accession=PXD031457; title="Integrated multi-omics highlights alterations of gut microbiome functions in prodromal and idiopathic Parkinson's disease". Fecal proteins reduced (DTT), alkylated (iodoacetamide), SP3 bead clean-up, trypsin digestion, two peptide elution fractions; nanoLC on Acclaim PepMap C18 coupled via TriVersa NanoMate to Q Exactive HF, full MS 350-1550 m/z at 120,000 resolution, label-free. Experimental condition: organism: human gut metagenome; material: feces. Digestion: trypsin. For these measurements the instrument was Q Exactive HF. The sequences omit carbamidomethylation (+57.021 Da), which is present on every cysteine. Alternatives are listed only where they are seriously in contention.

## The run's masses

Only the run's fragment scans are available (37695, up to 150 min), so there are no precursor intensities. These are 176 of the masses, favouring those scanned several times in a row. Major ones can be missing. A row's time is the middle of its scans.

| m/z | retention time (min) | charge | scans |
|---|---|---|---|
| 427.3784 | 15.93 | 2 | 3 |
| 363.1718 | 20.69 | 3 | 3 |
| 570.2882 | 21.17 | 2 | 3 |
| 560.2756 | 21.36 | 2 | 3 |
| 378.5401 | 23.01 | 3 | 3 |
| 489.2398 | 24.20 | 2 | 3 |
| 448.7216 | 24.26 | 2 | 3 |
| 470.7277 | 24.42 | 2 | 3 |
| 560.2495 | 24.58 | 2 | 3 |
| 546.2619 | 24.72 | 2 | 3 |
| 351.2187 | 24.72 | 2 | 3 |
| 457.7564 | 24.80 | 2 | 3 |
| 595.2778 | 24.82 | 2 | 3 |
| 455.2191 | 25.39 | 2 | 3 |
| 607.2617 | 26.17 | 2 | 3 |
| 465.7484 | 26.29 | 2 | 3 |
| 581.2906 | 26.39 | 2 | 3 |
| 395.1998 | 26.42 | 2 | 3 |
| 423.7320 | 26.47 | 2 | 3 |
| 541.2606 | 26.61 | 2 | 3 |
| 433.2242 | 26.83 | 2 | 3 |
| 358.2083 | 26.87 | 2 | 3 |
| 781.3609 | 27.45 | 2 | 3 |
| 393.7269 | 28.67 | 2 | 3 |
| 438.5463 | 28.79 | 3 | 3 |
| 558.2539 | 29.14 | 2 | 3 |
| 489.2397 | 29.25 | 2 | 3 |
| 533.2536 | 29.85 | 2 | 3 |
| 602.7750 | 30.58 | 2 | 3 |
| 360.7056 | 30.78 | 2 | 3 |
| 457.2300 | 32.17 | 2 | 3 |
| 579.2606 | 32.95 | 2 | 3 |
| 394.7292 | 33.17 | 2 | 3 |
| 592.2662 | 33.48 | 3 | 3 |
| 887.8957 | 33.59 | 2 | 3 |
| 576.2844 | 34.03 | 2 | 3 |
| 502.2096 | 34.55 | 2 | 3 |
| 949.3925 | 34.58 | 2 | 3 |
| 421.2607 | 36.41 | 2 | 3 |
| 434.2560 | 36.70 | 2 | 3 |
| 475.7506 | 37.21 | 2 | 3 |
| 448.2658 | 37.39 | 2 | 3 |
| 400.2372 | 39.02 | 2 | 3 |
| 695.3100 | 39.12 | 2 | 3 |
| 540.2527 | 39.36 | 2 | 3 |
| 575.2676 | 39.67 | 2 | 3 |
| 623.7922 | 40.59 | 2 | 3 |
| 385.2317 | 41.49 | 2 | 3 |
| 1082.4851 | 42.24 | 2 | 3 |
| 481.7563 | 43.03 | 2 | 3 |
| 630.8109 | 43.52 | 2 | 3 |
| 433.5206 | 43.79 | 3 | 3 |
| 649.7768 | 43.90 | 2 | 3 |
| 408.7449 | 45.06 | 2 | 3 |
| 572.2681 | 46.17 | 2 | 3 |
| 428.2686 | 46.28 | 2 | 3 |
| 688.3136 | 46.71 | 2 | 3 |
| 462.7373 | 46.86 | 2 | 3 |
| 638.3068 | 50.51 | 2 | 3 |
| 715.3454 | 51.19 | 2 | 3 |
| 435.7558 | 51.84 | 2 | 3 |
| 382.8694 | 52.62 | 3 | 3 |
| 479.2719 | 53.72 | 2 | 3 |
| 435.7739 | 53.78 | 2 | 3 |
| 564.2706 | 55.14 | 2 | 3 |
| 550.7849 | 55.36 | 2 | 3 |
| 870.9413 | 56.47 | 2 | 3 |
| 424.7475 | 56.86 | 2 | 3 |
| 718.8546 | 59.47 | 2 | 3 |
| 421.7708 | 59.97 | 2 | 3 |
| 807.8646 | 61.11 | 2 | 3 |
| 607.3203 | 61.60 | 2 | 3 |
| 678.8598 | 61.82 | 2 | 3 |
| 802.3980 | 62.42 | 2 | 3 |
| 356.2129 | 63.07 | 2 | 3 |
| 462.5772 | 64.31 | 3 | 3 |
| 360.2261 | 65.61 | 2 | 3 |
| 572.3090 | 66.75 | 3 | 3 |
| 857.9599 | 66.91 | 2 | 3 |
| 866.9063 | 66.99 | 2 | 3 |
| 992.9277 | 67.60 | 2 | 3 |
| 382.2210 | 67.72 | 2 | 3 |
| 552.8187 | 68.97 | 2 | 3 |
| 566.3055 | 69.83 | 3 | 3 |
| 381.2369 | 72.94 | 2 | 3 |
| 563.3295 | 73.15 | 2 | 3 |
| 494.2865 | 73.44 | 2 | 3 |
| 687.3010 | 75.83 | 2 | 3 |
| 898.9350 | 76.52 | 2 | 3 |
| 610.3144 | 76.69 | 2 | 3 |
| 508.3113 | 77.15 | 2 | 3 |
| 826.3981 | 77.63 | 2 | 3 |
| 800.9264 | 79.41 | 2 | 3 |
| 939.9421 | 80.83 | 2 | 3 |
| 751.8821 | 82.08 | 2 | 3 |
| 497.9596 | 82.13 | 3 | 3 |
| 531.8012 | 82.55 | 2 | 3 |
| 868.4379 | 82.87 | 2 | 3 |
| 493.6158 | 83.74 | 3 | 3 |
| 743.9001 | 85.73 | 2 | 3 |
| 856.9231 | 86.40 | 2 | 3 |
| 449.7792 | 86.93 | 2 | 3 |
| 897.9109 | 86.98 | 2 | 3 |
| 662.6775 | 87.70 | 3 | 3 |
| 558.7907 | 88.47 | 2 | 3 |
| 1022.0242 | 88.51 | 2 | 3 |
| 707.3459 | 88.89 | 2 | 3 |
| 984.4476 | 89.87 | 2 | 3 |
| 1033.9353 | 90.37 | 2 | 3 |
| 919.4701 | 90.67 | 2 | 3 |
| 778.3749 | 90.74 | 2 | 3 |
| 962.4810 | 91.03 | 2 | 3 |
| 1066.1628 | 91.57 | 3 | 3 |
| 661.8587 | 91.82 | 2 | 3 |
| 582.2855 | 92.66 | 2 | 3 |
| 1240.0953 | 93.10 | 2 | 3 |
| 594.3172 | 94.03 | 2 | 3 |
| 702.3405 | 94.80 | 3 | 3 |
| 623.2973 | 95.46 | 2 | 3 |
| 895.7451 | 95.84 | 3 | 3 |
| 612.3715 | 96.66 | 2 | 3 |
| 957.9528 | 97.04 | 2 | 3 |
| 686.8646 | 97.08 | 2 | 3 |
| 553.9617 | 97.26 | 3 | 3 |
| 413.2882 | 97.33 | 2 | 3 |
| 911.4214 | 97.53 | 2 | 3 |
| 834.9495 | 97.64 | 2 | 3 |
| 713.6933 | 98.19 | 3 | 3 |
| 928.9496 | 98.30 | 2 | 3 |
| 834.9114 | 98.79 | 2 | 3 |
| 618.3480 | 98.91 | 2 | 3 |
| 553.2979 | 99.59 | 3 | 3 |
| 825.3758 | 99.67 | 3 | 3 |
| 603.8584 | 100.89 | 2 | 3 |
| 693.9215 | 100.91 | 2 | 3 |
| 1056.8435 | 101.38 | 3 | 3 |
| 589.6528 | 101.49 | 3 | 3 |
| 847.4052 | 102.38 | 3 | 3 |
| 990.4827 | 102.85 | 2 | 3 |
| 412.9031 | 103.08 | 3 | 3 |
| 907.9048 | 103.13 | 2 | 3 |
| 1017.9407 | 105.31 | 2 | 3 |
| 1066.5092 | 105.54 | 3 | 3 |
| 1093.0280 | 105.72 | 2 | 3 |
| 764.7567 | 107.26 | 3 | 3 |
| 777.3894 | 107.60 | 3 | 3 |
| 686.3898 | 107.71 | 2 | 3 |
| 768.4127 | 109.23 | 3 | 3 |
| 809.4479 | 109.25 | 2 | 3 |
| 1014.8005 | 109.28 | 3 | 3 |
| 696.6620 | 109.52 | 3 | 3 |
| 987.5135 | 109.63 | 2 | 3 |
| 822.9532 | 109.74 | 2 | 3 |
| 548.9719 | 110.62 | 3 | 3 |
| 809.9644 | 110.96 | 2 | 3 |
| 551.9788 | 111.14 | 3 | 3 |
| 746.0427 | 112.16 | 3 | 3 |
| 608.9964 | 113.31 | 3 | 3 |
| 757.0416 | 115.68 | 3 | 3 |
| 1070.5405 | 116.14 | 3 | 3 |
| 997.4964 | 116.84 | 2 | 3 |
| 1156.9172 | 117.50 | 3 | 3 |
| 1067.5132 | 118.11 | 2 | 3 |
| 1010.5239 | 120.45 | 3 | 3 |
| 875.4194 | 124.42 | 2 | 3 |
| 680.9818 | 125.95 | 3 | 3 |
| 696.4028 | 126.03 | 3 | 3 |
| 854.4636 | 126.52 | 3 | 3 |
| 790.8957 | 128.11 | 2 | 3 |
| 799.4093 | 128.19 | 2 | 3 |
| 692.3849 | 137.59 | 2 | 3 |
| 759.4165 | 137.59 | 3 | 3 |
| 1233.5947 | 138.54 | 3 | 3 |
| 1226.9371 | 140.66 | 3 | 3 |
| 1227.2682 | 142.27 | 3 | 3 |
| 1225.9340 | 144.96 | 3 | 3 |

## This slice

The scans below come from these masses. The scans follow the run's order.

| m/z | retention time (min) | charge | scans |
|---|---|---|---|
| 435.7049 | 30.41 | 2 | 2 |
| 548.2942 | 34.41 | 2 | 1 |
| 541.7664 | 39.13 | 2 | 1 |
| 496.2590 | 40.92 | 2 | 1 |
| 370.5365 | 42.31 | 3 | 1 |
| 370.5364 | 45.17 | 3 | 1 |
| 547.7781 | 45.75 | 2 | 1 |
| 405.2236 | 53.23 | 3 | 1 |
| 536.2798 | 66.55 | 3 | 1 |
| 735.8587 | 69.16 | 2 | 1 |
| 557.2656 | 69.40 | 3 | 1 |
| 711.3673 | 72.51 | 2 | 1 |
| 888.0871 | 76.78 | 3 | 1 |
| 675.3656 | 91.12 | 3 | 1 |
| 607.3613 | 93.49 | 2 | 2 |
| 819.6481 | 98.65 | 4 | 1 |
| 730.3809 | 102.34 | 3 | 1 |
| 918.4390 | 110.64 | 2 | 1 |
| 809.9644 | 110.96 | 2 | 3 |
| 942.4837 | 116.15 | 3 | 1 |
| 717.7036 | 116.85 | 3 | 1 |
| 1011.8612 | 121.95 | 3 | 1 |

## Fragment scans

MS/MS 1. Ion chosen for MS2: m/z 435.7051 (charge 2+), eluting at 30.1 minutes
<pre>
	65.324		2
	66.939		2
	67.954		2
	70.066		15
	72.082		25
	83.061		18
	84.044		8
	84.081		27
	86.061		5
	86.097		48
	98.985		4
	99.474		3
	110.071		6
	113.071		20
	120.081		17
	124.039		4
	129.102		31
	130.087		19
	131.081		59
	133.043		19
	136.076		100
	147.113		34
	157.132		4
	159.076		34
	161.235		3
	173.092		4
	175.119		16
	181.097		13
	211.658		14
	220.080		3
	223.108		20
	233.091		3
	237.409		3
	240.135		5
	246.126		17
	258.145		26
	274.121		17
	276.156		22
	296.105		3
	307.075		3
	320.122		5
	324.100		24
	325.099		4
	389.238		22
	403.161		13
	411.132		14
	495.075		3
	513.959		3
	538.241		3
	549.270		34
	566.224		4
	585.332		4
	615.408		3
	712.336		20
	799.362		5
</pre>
Peak assignments: {"y1": 147.11, "y2": 276.16, "y3": 389.24, "y4": 549.27, "y5": 712.34, "b2": 159.08, "y1-H2O": 129.10, "y1-NH3": 130.09, "y2-H2O": 258.15, "a2": 131.08, "internal-CL-CO": 246.13, "internal-CL": 274.12, "internal-YC-CO": 296.11, "internal-YC": 324.10, "internal-YCLE": 566.22, "E-H2O immonium": 84.04, "K-NH3 immonium": 84.08, "L/I immonium": 86.10, "C(cam) immonium": 133.04, "Y immonium": 136.08}
Proposed sequence: TGYCLEK
Certainty: 0.98

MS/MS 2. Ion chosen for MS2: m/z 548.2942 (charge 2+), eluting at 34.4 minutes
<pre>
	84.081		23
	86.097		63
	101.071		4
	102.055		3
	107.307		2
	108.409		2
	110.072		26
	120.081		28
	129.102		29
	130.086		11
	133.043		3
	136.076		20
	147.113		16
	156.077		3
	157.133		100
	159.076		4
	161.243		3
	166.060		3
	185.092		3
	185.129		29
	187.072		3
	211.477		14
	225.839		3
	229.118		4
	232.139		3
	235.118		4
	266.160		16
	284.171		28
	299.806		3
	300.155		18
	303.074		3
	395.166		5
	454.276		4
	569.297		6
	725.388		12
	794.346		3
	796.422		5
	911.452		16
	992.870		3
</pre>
Peak assignments: {"y1": 147.11, "y2": 284.17, "y4": 454.28, "y5": 569.30, "y7": 725.39, "y8": 796.42, "y9": 911.45, "b2": 185.13, "b3": 300.16, "y1-H2O": 129.10, "y1-NH3": 130.09, "y2-H2O": 266.16, "a2": 157.13, "internal-DA-CO": 159.08, "internal-DA": 187.07, "internal-ID": 229.12, "K-NH3 immonium": 84.08, "L/I immonium": 86.10, "H immonium": 110.07}
Proposed sequence: AIDAGVDAVHK
Certainty: 0.99

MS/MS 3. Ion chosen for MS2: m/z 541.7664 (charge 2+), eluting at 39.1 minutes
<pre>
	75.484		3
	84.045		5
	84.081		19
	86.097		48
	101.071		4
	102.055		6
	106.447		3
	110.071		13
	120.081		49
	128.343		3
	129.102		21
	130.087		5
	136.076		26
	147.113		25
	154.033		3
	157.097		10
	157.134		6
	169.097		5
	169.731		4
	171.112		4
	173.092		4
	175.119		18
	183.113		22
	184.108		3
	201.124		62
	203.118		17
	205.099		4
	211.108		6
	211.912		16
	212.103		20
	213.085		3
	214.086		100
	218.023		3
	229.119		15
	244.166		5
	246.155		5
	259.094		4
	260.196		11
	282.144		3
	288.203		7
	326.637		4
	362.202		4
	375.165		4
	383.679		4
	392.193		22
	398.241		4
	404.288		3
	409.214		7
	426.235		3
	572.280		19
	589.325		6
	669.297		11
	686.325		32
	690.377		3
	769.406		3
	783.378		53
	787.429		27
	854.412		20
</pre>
Peak assignments: {"y1": 175.12, "y2": 246.16, "y3": 409.21, "y4": 572.28, "y5": 686.33, "y6": 783.38, "y6^2+": 392.19, "y7": 854.41, "b2": 229.12, "y5-NH3": 669.30, "y6-NH3^2+": 383.68, "b2-H2O": 211.11, "b3-H2O": 282.14, "a1": 102.06, "a2": 201.12, "internal-PNY": 375.17, "E-H2O immonium": 84.05, "Y immonium": 136.08}
Proposed sequence: EVAPNYYAR
Certainty: 0.99

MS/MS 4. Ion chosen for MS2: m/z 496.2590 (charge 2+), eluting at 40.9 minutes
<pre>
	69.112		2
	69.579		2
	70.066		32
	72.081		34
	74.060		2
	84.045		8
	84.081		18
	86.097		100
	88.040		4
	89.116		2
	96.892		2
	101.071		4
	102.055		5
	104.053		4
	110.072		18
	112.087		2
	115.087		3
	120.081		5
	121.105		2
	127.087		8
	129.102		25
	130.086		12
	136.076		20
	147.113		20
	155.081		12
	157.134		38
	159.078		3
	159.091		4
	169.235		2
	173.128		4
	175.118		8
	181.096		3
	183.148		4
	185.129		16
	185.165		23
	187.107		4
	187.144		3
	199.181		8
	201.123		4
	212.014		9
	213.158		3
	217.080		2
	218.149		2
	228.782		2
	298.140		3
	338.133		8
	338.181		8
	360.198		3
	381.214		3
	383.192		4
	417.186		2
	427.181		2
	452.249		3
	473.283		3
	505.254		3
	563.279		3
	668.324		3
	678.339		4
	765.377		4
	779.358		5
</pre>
Peak assignments: {"y1": 147.11, "y2": 218.15, "y3": 381.21, "y4": 452.25, "y6": 678.34, "b2": 185.13, "y1-H2O": 129.10, "y1-NH3": 130.09, "y2-NH3": 201.12, "y5-H2O": 563.28, "a2": 157.13, "internal-PEA": 298.14, "internal-EPEA": 427.18, "P immonium": 70.07, "E-H2O immonium": 84.05, "K-NH3 immonium": 84.08, "L/I immonium": 86.10, "E immonium": 102.06, "Y immonium": 136.08}
Proposed sequence: AIEPEAYAK
Certainty: 0.85

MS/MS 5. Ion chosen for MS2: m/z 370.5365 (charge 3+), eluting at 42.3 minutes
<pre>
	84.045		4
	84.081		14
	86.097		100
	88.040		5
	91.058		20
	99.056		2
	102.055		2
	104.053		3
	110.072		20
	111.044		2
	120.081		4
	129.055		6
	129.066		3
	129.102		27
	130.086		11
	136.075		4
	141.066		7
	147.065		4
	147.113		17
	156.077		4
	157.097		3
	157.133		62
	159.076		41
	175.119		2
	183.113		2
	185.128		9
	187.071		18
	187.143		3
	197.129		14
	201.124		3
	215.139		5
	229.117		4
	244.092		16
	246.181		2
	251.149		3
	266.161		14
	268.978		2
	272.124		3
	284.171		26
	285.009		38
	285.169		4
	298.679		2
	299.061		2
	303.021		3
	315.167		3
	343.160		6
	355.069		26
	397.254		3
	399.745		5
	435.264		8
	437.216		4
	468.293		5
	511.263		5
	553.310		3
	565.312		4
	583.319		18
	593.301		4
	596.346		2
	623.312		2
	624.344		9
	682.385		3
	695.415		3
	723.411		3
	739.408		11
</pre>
Peak assignments: none
Proposed sequence: none found

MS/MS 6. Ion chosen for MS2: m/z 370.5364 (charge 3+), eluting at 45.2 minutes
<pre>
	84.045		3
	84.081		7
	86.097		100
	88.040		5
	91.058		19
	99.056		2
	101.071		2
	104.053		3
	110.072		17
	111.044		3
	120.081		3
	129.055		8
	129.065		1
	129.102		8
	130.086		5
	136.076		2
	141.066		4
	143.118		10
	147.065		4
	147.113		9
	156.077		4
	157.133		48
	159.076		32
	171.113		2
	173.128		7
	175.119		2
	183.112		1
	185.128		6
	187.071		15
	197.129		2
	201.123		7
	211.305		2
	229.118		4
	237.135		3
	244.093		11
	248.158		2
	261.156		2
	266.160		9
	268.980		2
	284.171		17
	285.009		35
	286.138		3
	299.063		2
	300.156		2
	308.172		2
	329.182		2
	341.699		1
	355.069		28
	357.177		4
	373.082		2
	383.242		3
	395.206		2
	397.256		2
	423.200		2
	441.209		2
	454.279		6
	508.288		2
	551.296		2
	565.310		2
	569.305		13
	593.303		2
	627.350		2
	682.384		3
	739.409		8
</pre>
Peak assignments: none
Proposed sequence: none found

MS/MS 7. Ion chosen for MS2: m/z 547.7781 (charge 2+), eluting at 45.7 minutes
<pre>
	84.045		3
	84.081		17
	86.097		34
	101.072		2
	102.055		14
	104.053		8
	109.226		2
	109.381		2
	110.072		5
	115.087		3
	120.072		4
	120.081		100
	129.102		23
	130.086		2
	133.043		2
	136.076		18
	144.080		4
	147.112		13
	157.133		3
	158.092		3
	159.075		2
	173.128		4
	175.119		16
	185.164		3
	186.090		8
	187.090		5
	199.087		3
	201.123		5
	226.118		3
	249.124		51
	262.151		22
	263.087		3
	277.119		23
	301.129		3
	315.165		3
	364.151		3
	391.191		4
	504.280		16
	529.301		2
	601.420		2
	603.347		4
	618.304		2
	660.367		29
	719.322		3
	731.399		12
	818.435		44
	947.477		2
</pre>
Peak assignments: {"y1": 175.12, "y2": 262.15, "y3": 391.19, "y4": 504.28, "y5": 603.35, "y6": 660.37, "y7": 731.40, "y8": 818.44, "y9": 947.48, "b2": 277.12, "b3": 364.15, "y1-NH3": 158.09, "a2": 249.12, "internal-SA": 159.08, "internal-SAGV": 315.17, "E-H2O immonium": 84.05, "L/I immonium": 86.10, "E immonium": 102.06, "F immonium": 120.08}
Proposed sequence: FESAGVIESR
Certainty: 0.99

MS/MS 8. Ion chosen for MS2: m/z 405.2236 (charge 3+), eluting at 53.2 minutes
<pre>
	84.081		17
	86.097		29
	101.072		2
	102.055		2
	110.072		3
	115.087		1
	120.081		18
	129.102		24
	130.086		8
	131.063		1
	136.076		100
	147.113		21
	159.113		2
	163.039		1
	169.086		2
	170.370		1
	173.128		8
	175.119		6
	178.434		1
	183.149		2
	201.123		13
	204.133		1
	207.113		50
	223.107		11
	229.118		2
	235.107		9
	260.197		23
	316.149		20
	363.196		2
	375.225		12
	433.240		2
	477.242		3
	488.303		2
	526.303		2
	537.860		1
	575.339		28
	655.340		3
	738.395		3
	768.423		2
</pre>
Peak assignments: none
Proposed sequence: no peptide assigned

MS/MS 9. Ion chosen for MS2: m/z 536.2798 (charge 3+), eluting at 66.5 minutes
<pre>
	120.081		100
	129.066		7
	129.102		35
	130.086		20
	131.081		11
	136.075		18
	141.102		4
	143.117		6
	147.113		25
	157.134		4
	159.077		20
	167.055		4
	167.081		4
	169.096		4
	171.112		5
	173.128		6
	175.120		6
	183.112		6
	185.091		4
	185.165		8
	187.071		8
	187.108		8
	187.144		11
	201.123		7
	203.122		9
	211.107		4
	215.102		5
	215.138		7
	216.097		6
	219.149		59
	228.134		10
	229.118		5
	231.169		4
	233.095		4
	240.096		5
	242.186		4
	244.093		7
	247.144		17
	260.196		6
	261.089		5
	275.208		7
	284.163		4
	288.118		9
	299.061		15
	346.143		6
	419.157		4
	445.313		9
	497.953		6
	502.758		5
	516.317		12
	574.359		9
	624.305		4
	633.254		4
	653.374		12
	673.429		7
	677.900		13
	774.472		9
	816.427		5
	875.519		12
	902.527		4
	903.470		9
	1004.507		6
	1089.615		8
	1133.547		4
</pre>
Peak assignments: {"y1": 147.11, "y2": 260.20, "y6": 516.32, "y7": 653.37, "y8": 816.43, "y9": 903.47, "y10": 1004.51, "y10^2+": 502.76, "y11": 1133.55, "y12^2+": 624.31, "b2": 247.14, "y1-H2O": 129.10, "y1-NH3": 130.09, "y2-H2O": 242.19, "a2": 219.15, "internal-GA": 129.07, "internal-NE-CO": 216.10, "internal-LN": 228.13, "internal-NE": 244.09, "F immonium": 120.08, "Y immonium": 136.08}
Proposed sequence: FVLNETSYHGAGAIK
Certainty: 0.99

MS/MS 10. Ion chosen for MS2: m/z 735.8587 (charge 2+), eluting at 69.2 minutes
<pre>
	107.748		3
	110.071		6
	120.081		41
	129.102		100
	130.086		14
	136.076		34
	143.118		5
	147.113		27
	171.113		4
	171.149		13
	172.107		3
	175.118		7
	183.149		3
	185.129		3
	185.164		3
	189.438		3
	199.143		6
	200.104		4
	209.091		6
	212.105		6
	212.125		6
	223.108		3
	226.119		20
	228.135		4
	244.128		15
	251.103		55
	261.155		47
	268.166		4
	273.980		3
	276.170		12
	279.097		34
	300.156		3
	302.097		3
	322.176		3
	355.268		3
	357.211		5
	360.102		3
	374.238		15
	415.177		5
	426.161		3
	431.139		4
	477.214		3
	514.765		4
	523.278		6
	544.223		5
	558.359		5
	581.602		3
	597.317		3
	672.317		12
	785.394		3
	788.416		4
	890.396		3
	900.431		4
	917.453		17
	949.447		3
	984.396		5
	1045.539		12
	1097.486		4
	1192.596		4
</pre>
Peak assignments: {"y1": 147.11, "y2": 261.16, "y3": 374.24, "y5": 558.36, "y7": 788.42, "y8": 917.45, "y9": 1045.54, "y9^2+": 523.28, "b2": 279.10, "b3": 426.16, "b8": 984.40, "b9": 1097.49, "y1-H2O": 129.10, "y1-NH3": 130.09, "y2-NH3": 244.13, "y3-NH3": 357.21, "y8-NH3": 900.43, "y9-NH3^2+": 514.77, "a2": 251.10, "internal-AL": 185.13, "internal-LN": 228.14, "internal-FK": 276.17, "internal-DAL": 300.16, "internal-DDA": 302.10, "internal-EDD": 360.10, "internal-EDDA": 431.14, "F immonium": 120.08, "Y immonium": 136.08}
Proposed sequence: DYFKEDDALLNK
Certainty: 0.99

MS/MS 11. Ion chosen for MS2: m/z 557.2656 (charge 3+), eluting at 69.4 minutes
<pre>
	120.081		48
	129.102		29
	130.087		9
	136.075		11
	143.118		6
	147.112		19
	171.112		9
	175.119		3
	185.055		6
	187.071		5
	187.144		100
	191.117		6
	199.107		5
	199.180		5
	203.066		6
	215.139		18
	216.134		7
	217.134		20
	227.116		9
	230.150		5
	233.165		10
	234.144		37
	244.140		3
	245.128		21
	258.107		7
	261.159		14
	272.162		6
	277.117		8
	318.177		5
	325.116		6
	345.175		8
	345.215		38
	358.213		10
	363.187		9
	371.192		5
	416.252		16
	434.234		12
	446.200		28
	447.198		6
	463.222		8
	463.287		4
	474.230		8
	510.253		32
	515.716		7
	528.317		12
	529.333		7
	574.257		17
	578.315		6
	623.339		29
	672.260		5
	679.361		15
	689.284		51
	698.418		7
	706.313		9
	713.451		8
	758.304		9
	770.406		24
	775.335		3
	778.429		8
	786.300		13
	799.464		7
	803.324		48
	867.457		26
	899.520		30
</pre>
Peak assignments: {"y1": 147.11, "y2": 234.14, "y3": 363.19, "y4": 510.25, "y5": 623.34, "y6": 770.41, "y7": 867.46, "y7^2+": 434.23, "b2": 244.14, "b4": 446.20, "b5": 574.26, "b6": 689.28, "b7": 803.32, "y1-H2O": 129.10, "y1-NH3": 130.09, "y2-H2O": 216.13, "y3-H2O": 345.18, "b2-NH3": 227.12, "b6-NH3": 672.26, "b7-NH3": 786.30, "b9-NH3^2+": 515.72, "a7": 775.34, "internal-SD-H2O": 185.06, "internal-SD": 203.07, "internal-PF-CO": 217.13, "internal-FI-CO": 233.17, "internal-PF": 245.13, "internal-FI": 261.16, "internal-FE": 277.12, "internal-PFI": 358.21, "F immonium": 120.08}
Proposed sequence: SRSDQDNPFIFESK
Certainty: 0.99

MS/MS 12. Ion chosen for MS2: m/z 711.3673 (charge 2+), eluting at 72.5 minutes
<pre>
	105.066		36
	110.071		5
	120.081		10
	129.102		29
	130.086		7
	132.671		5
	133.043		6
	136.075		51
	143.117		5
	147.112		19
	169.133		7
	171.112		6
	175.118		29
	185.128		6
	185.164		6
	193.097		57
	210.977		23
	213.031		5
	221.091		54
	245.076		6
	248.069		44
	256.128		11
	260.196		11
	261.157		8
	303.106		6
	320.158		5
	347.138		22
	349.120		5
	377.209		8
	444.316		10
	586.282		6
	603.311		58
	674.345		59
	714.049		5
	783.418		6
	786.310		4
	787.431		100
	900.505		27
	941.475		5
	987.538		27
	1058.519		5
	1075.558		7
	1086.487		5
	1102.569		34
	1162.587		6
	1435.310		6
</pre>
Peak assignments: {"y1": 175.12, "y3": 377.21, "y5": 603.31, "y6": 674.35, "y7": 787.43, "y8": 900.51, "y9": 987.54, "y10": 1102.57, "b2": 221.09, "b3": 320.16, "y5-NH3": 586.28, "a2": 193.10, "internal-IA": 185.13, "Y immonium": 136.08}
Proposed sequence: GYVDSIIAPETTR
Certainty: 0.99

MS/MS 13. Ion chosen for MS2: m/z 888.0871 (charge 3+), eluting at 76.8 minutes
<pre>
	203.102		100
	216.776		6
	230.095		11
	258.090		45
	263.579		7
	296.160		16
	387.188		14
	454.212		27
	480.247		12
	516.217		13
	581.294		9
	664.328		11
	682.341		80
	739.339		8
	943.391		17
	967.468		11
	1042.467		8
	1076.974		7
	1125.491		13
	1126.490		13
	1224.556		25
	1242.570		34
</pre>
Peak assignments: {"y2": 203.10, "y4": 387.19, "y7": 682.34, "y10": 967.47, "b4": 516.22, "b8": 943.39, "b9": 1042.47, "b11": 1242.57, "y7-H2O": 664.33, "b10-H2O": 1125.49, "b10-NH3": 1126.49, "b11-H2O": 1224.56, "internal-PC-CO": 230.10, "internal-PC": 258.09, "internal-TPP": 296.16, "internal-VPCP": 454.21, "internal-PSTPP": 480.25, "internal-PSTPPT": 581.29}
Proposed sequence: HYTNPSQDVTVPCPVPSTPPTPSPS
Certainty: 0.90

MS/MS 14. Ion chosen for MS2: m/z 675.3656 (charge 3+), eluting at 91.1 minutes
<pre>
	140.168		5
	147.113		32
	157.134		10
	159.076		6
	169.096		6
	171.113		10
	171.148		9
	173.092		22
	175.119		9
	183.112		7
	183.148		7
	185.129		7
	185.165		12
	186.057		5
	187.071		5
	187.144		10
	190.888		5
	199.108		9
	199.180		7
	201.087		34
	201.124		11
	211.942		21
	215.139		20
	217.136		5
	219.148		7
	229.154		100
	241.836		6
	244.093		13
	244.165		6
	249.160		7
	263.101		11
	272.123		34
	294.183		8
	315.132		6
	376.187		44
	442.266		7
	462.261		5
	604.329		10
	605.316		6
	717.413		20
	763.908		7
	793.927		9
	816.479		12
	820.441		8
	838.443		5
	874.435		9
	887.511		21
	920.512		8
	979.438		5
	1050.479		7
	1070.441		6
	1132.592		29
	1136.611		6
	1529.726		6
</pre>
Peak assignments: {"y1": 147.11, "y3^2+": 187.14, "y7": 920.51, "y9": 1132.59, "y13^2+": 763.91, "y14^2+": 820.44, "b2": 201.09, "b3": 272.12, "b16-NH3^2+": 874.44, "a2": 173.09}
Proposed sequence: AEAIISVAHPDFRDELIK
Certainty: 0.90

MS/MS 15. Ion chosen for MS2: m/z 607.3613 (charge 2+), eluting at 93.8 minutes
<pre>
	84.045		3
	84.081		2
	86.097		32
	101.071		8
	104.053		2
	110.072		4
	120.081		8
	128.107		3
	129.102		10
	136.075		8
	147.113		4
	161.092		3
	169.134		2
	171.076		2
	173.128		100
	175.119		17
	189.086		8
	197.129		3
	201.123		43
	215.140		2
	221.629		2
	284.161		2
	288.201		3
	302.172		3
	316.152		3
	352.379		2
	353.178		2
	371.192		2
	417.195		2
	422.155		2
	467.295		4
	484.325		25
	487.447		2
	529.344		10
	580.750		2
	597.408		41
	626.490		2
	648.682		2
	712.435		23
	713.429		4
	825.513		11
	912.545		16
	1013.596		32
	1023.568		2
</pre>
Peak assignments: {"y1": 175.12, "y2": 288.20, "y4": 484.33, "y5": 597.41, "y6": 712.44, "y7": 825.51, "y8": 912.55, "y9": 1013.60, "b2": 201.12, "b3": 302.17, "y4-NH3": 467.30, "b3-H2O": 284.16, "b4-H2O": 371.19, "a2": 173.13, "internal-TS-CO": 161.09, "internal-PV-CO": 169.13, "internal-TS-H2O": 171.08, "internal-TS": 189.09, "internal-PV": 197.13, "internal-SLD": 316.15, "internal-TSLD": 417.20, "L/I immonium": 86.10}
Proposed sequence: TVTSLDLPVLR
Certainty: 0.99

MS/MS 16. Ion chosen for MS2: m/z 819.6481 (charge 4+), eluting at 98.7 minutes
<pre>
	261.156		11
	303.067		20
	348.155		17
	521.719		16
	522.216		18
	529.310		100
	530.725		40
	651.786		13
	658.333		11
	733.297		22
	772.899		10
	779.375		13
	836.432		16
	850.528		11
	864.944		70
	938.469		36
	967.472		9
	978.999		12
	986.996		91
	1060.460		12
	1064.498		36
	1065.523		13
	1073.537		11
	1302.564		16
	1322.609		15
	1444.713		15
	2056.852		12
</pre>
Peak assignments: {"y5": 529.31, "y17^2+": 836.43, "y18^2+": 864.94, "y19^2+": 938.47, "y20^2+": 987.00, "y20^3+": 658.33, "b6": 733.30, "b9": 1060.46, "b9^2+": 530.73, "b11": 1302.56, "b11^2+": 651.79, "b9-H2O^2+": 521.72, "b9-NH3^2+": 522.22}
Proposed sequence: NETHNHPTEIEPFGGAATCLGGAIRDPLSGR with an M+1 precursor
Certainty: 0.60

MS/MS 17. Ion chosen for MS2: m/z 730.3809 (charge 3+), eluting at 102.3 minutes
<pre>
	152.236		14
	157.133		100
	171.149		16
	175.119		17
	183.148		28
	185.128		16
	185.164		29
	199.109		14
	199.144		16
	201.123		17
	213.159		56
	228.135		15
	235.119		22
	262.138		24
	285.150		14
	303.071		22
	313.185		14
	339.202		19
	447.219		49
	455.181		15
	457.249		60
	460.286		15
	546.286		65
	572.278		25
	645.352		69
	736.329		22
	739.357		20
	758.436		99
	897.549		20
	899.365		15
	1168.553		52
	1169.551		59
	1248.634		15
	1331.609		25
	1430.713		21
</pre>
Peak assignments: {"y2": 262.14, "y4": 447.22, "y5": 546.29, "y6": 645.35, "y7": 758.44, "b2": 185.13, "b11": 1168.55, "b12": 1331.61, "a2": 157.13, "internal-VV-CO": 171.15, "internal-VI-CO": 185.16, "internal-VV": 199.14, "internal-VI": 213.16, "internal-PH": 235.12, "internal-VVN": 313.19, "b11 M+1": 1169.55}
Proposed sequence: AIFTPHIDTGDYVIVVNADK with an M+1 precursor
Certainty: 0.90

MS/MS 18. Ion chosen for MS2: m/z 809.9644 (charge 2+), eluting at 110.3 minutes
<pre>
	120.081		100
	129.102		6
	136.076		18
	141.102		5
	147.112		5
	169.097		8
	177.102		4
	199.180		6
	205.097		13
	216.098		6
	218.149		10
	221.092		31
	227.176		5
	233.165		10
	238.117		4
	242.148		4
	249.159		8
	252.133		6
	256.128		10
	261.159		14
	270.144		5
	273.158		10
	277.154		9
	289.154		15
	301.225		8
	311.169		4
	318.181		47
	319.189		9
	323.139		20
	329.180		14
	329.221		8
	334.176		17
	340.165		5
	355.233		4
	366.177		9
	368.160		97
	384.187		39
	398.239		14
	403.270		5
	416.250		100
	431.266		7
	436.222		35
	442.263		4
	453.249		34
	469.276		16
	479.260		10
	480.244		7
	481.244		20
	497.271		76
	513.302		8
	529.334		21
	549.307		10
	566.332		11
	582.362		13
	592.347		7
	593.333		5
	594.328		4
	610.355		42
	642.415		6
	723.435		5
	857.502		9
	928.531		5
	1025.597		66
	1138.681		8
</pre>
Peak assignments: {"y1": 147.11, "y2": 218.15, "y4": 416.25, "y5": 529.33, "y6": 642.42, "y8": 857.50, "y10": 1025.60, "y10^2+": 513.30, "y11": 1138.68, "b2": 221.09, "b3": 368.16, "b4": 481.24, "b5": 594.33, "y1-H2O": 129.10, "y4-H2O": 398.24, "a3": 340.17, "a4": 453.25, "a5": 566.33, "internal-PA-CO": 141.10, "internal-PA": 169.10, "internal-GF-CO": 177.10, "internal-LL-CO": 199.18, "internal-GF": 205.10, "internal-SQ": 216.10, "internal-LL": 227.18, "internal-FL-CO": 233.17, "internal-PAS-H2O": 238.12, "internal-QI": 242.15, "internal-PTA-H2O": 252.13, "internal-PAS": 256.13, "internal-FL": 261.16, "internal-PTA": 270.14, "internal-SQI-H2O": 311.17, "internal-GFL": 318.18, "internal-SQI": 329.18, "internal-QII": 355.23, "internal-PASQ": 384.19, "internal-GFLL": 431.27, "internal-SQII": 442.26, "internal-PASQI": 497.27, "internal-PASQII": 610.36, "F immonium": 120.08, "Y immonium": 136.08}
Proposed sequence: YGFLLPASQIIPTAK
Certainty: 0.99

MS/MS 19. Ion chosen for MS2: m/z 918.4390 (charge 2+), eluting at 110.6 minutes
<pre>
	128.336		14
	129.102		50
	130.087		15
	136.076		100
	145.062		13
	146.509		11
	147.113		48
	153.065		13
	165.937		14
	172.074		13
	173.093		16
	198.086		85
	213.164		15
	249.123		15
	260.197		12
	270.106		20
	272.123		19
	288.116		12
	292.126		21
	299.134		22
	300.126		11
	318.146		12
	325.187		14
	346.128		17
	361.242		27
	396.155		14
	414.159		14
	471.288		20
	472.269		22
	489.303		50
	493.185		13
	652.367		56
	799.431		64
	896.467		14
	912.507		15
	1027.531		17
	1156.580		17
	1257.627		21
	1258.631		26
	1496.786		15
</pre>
Peak assignments: {"y1": 147.11, "y2": 260.20, "y3": 361.24, "y4": 489.30, "y5": 652.37, "y6": 799.43, "y7": 912.51, "y8": 1027.53, "y9": 1156.58, "y10": 1257.63, "b2": 145.06, "y1-H2O": 129.10, "y1-NH3": 130.09, "y4-H2O": 471.29, "y4-NH3": 472.27, "b3-H2O": 198.09, "b4-H2O": 299.13, "b5-H2O": 414.16, "internal-AT": 173.09, "internal-FT": 249.12, "internal-ATD-H2O": 270.11, "internal-ATD": 288.12, "internal-YQ": 292.13, "Y immonium": 136.08, "y10 M+1": 1258.63}
Proposed sequence: GSATDFTEDIFYQTLK
Certainty: 0.99

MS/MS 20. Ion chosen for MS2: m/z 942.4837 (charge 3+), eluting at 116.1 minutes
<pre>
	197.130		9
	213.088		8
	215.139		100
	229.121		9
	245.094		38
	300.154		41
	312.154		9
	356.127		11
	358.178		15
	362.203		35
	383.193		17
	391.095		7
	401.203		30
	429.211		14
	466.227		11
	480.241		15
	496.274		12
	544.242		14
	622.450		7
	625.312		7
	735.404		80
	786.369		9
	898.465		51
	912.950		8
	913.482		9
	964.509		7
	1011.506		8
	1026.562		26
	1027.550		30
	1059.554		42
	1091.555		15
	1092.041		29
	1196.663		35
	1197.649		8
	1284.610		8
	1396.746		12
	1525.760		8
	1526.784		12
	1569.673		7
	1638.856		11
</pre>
Peak assignments: {"y3": 362.20, "y6": 735.40, "y7": 898.47, "y8": 1026.56, "y10": 1196.66, "y12": 1396.75, "y14": 1638.86, "y19^2+": 1091.56, "b2": 215.14, "b4": 401.20, "y19-CH4SO^2+": 1059.55, "b2-H2O": 197.13, "b4-H2O": 383.19, "b5-H2O": 496.27, "b6-H2O": 625.31, "internal-PM[Oxidation]": 245.09, "internal-LAD": 300.15, "internal-PM[Oxidation]L": 358.18, "internal-PM[Oxidation]LAD": 544.24}
Proposed sequence: TLADLEPM[Oxidation]LADLEAEGLKYPYLSQK with an M+1 precursor
Certainty: 0.85
Close rivals: TLADLEP[Oxidation]MLADLEAEGLKYPYLSQK with an M+1 precursor 0.05
These differ only in where the modification sits.

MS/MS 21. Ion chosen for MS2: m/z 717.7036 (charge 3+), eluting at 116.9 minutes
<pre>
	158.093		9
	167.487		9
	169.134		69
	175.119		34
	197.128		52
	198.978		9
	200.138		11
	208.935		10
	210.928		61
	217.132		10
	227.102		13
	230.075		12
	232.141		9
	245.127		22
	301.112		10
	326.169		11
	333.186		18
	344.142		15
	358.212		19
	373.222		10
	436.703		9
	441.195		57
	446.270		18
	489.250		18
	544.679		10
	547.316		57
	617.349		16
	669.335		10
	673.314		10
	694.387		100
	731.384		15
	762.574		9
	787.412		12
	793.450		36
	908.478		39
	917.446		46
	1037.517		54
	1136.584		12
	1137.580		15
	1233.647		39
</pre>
Peak assignments: {"y1": 175.12, "y2": 232.14, "y3": 333.19, "y4": 446.27, "y5": 547.32, "y6": 694.39, "y7": 793.45, "y8": 908.48, "y9": 1037.52, "y10": 1136.58, "y11": 1233.65, "b3": 344.14, "y1-NH3": 158.09, "internal-PV-CO": 169.13, "internal-PV": 197.13, "internal-PF-CO": 217.13, "internal-PF": 245.13, "internal-PVE": 326.17, "internal-KPF": 373.22, "internal-PVED": 441.20, "y10 M+1": 1137.58}
Proposed sequence: DIDKPFAMPVEDVFTITGR
Certainty: 0.90

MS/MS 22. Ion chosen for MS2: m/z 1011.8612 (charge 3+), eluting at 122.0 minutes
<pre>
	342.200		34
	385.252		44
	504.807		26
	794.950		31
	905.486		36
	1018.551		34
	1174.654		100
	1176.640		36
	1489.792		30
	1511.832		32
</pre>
Peak assignments: {"y3": 385.25, "y7": 905.49, "y8": 1018.55, "y10": 1174.65, "y13": 1489.79, "b3": 342.20}
Proposed sequence: IIDFPLSNCINSGIDTVGVLTQYQPLR
Certainty: 0.60

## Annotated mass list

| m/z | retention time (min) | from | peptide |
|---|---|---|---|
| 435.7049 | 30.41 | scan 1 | TGYCLEK |
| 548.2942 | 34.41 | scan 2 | AIDAGVDAVHK |
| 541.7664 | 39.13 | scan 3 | EVAPNYYAR |
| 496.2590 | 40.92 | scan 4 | AIEPEAYAK |
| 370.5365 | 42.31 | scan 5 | unknown |
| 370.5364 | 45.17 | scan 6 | unknown |
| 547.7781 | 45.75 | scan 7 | FESAGVIESR |
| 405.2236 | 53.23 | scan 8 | unknown |
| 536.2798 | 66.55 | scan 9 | FVLNETSYHGAGAIK |
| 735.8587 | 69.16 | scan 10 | DYFKEDDALLNK |
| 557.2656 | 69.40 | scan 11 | SRSDQDNPFIFESK |
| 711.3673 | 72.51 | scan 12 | GYVDSIIAPETTR |
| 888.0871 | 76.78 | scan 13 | HYTNPSQDVTVPCPVPSTPPTPSPS |
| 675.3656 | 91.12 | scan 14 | AEAIISVAHPDFRDELIK |
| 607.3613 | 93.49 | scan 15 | TVTSLDLPVLR |
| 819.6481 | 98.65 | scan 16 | NETHNHPTEIEPFGGAATCLGGAIRDPLSGR with an M+1 precursor (uncertain) |
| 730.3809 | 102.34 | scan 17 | AIFTPHIDTGDYVIVVNADK with an M+1 precursor |
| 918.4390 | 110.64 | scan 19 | GSATDFTEDIFYQTLK |
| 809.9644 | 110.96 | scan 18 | YGFLLPASQIIPTAK |
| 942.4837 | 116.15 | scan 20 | TLADLEPM[Oxidation]LADLEAEGLKYPYLSQK with an M+1 precursor (site uncertain) |
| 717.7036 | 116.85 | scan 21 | DIDKPFAMPVEDVFTITGR |
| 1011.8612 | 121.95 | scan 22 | IIDFPLSNCINSGIDTVGVLTQYQPLR (uncertain) |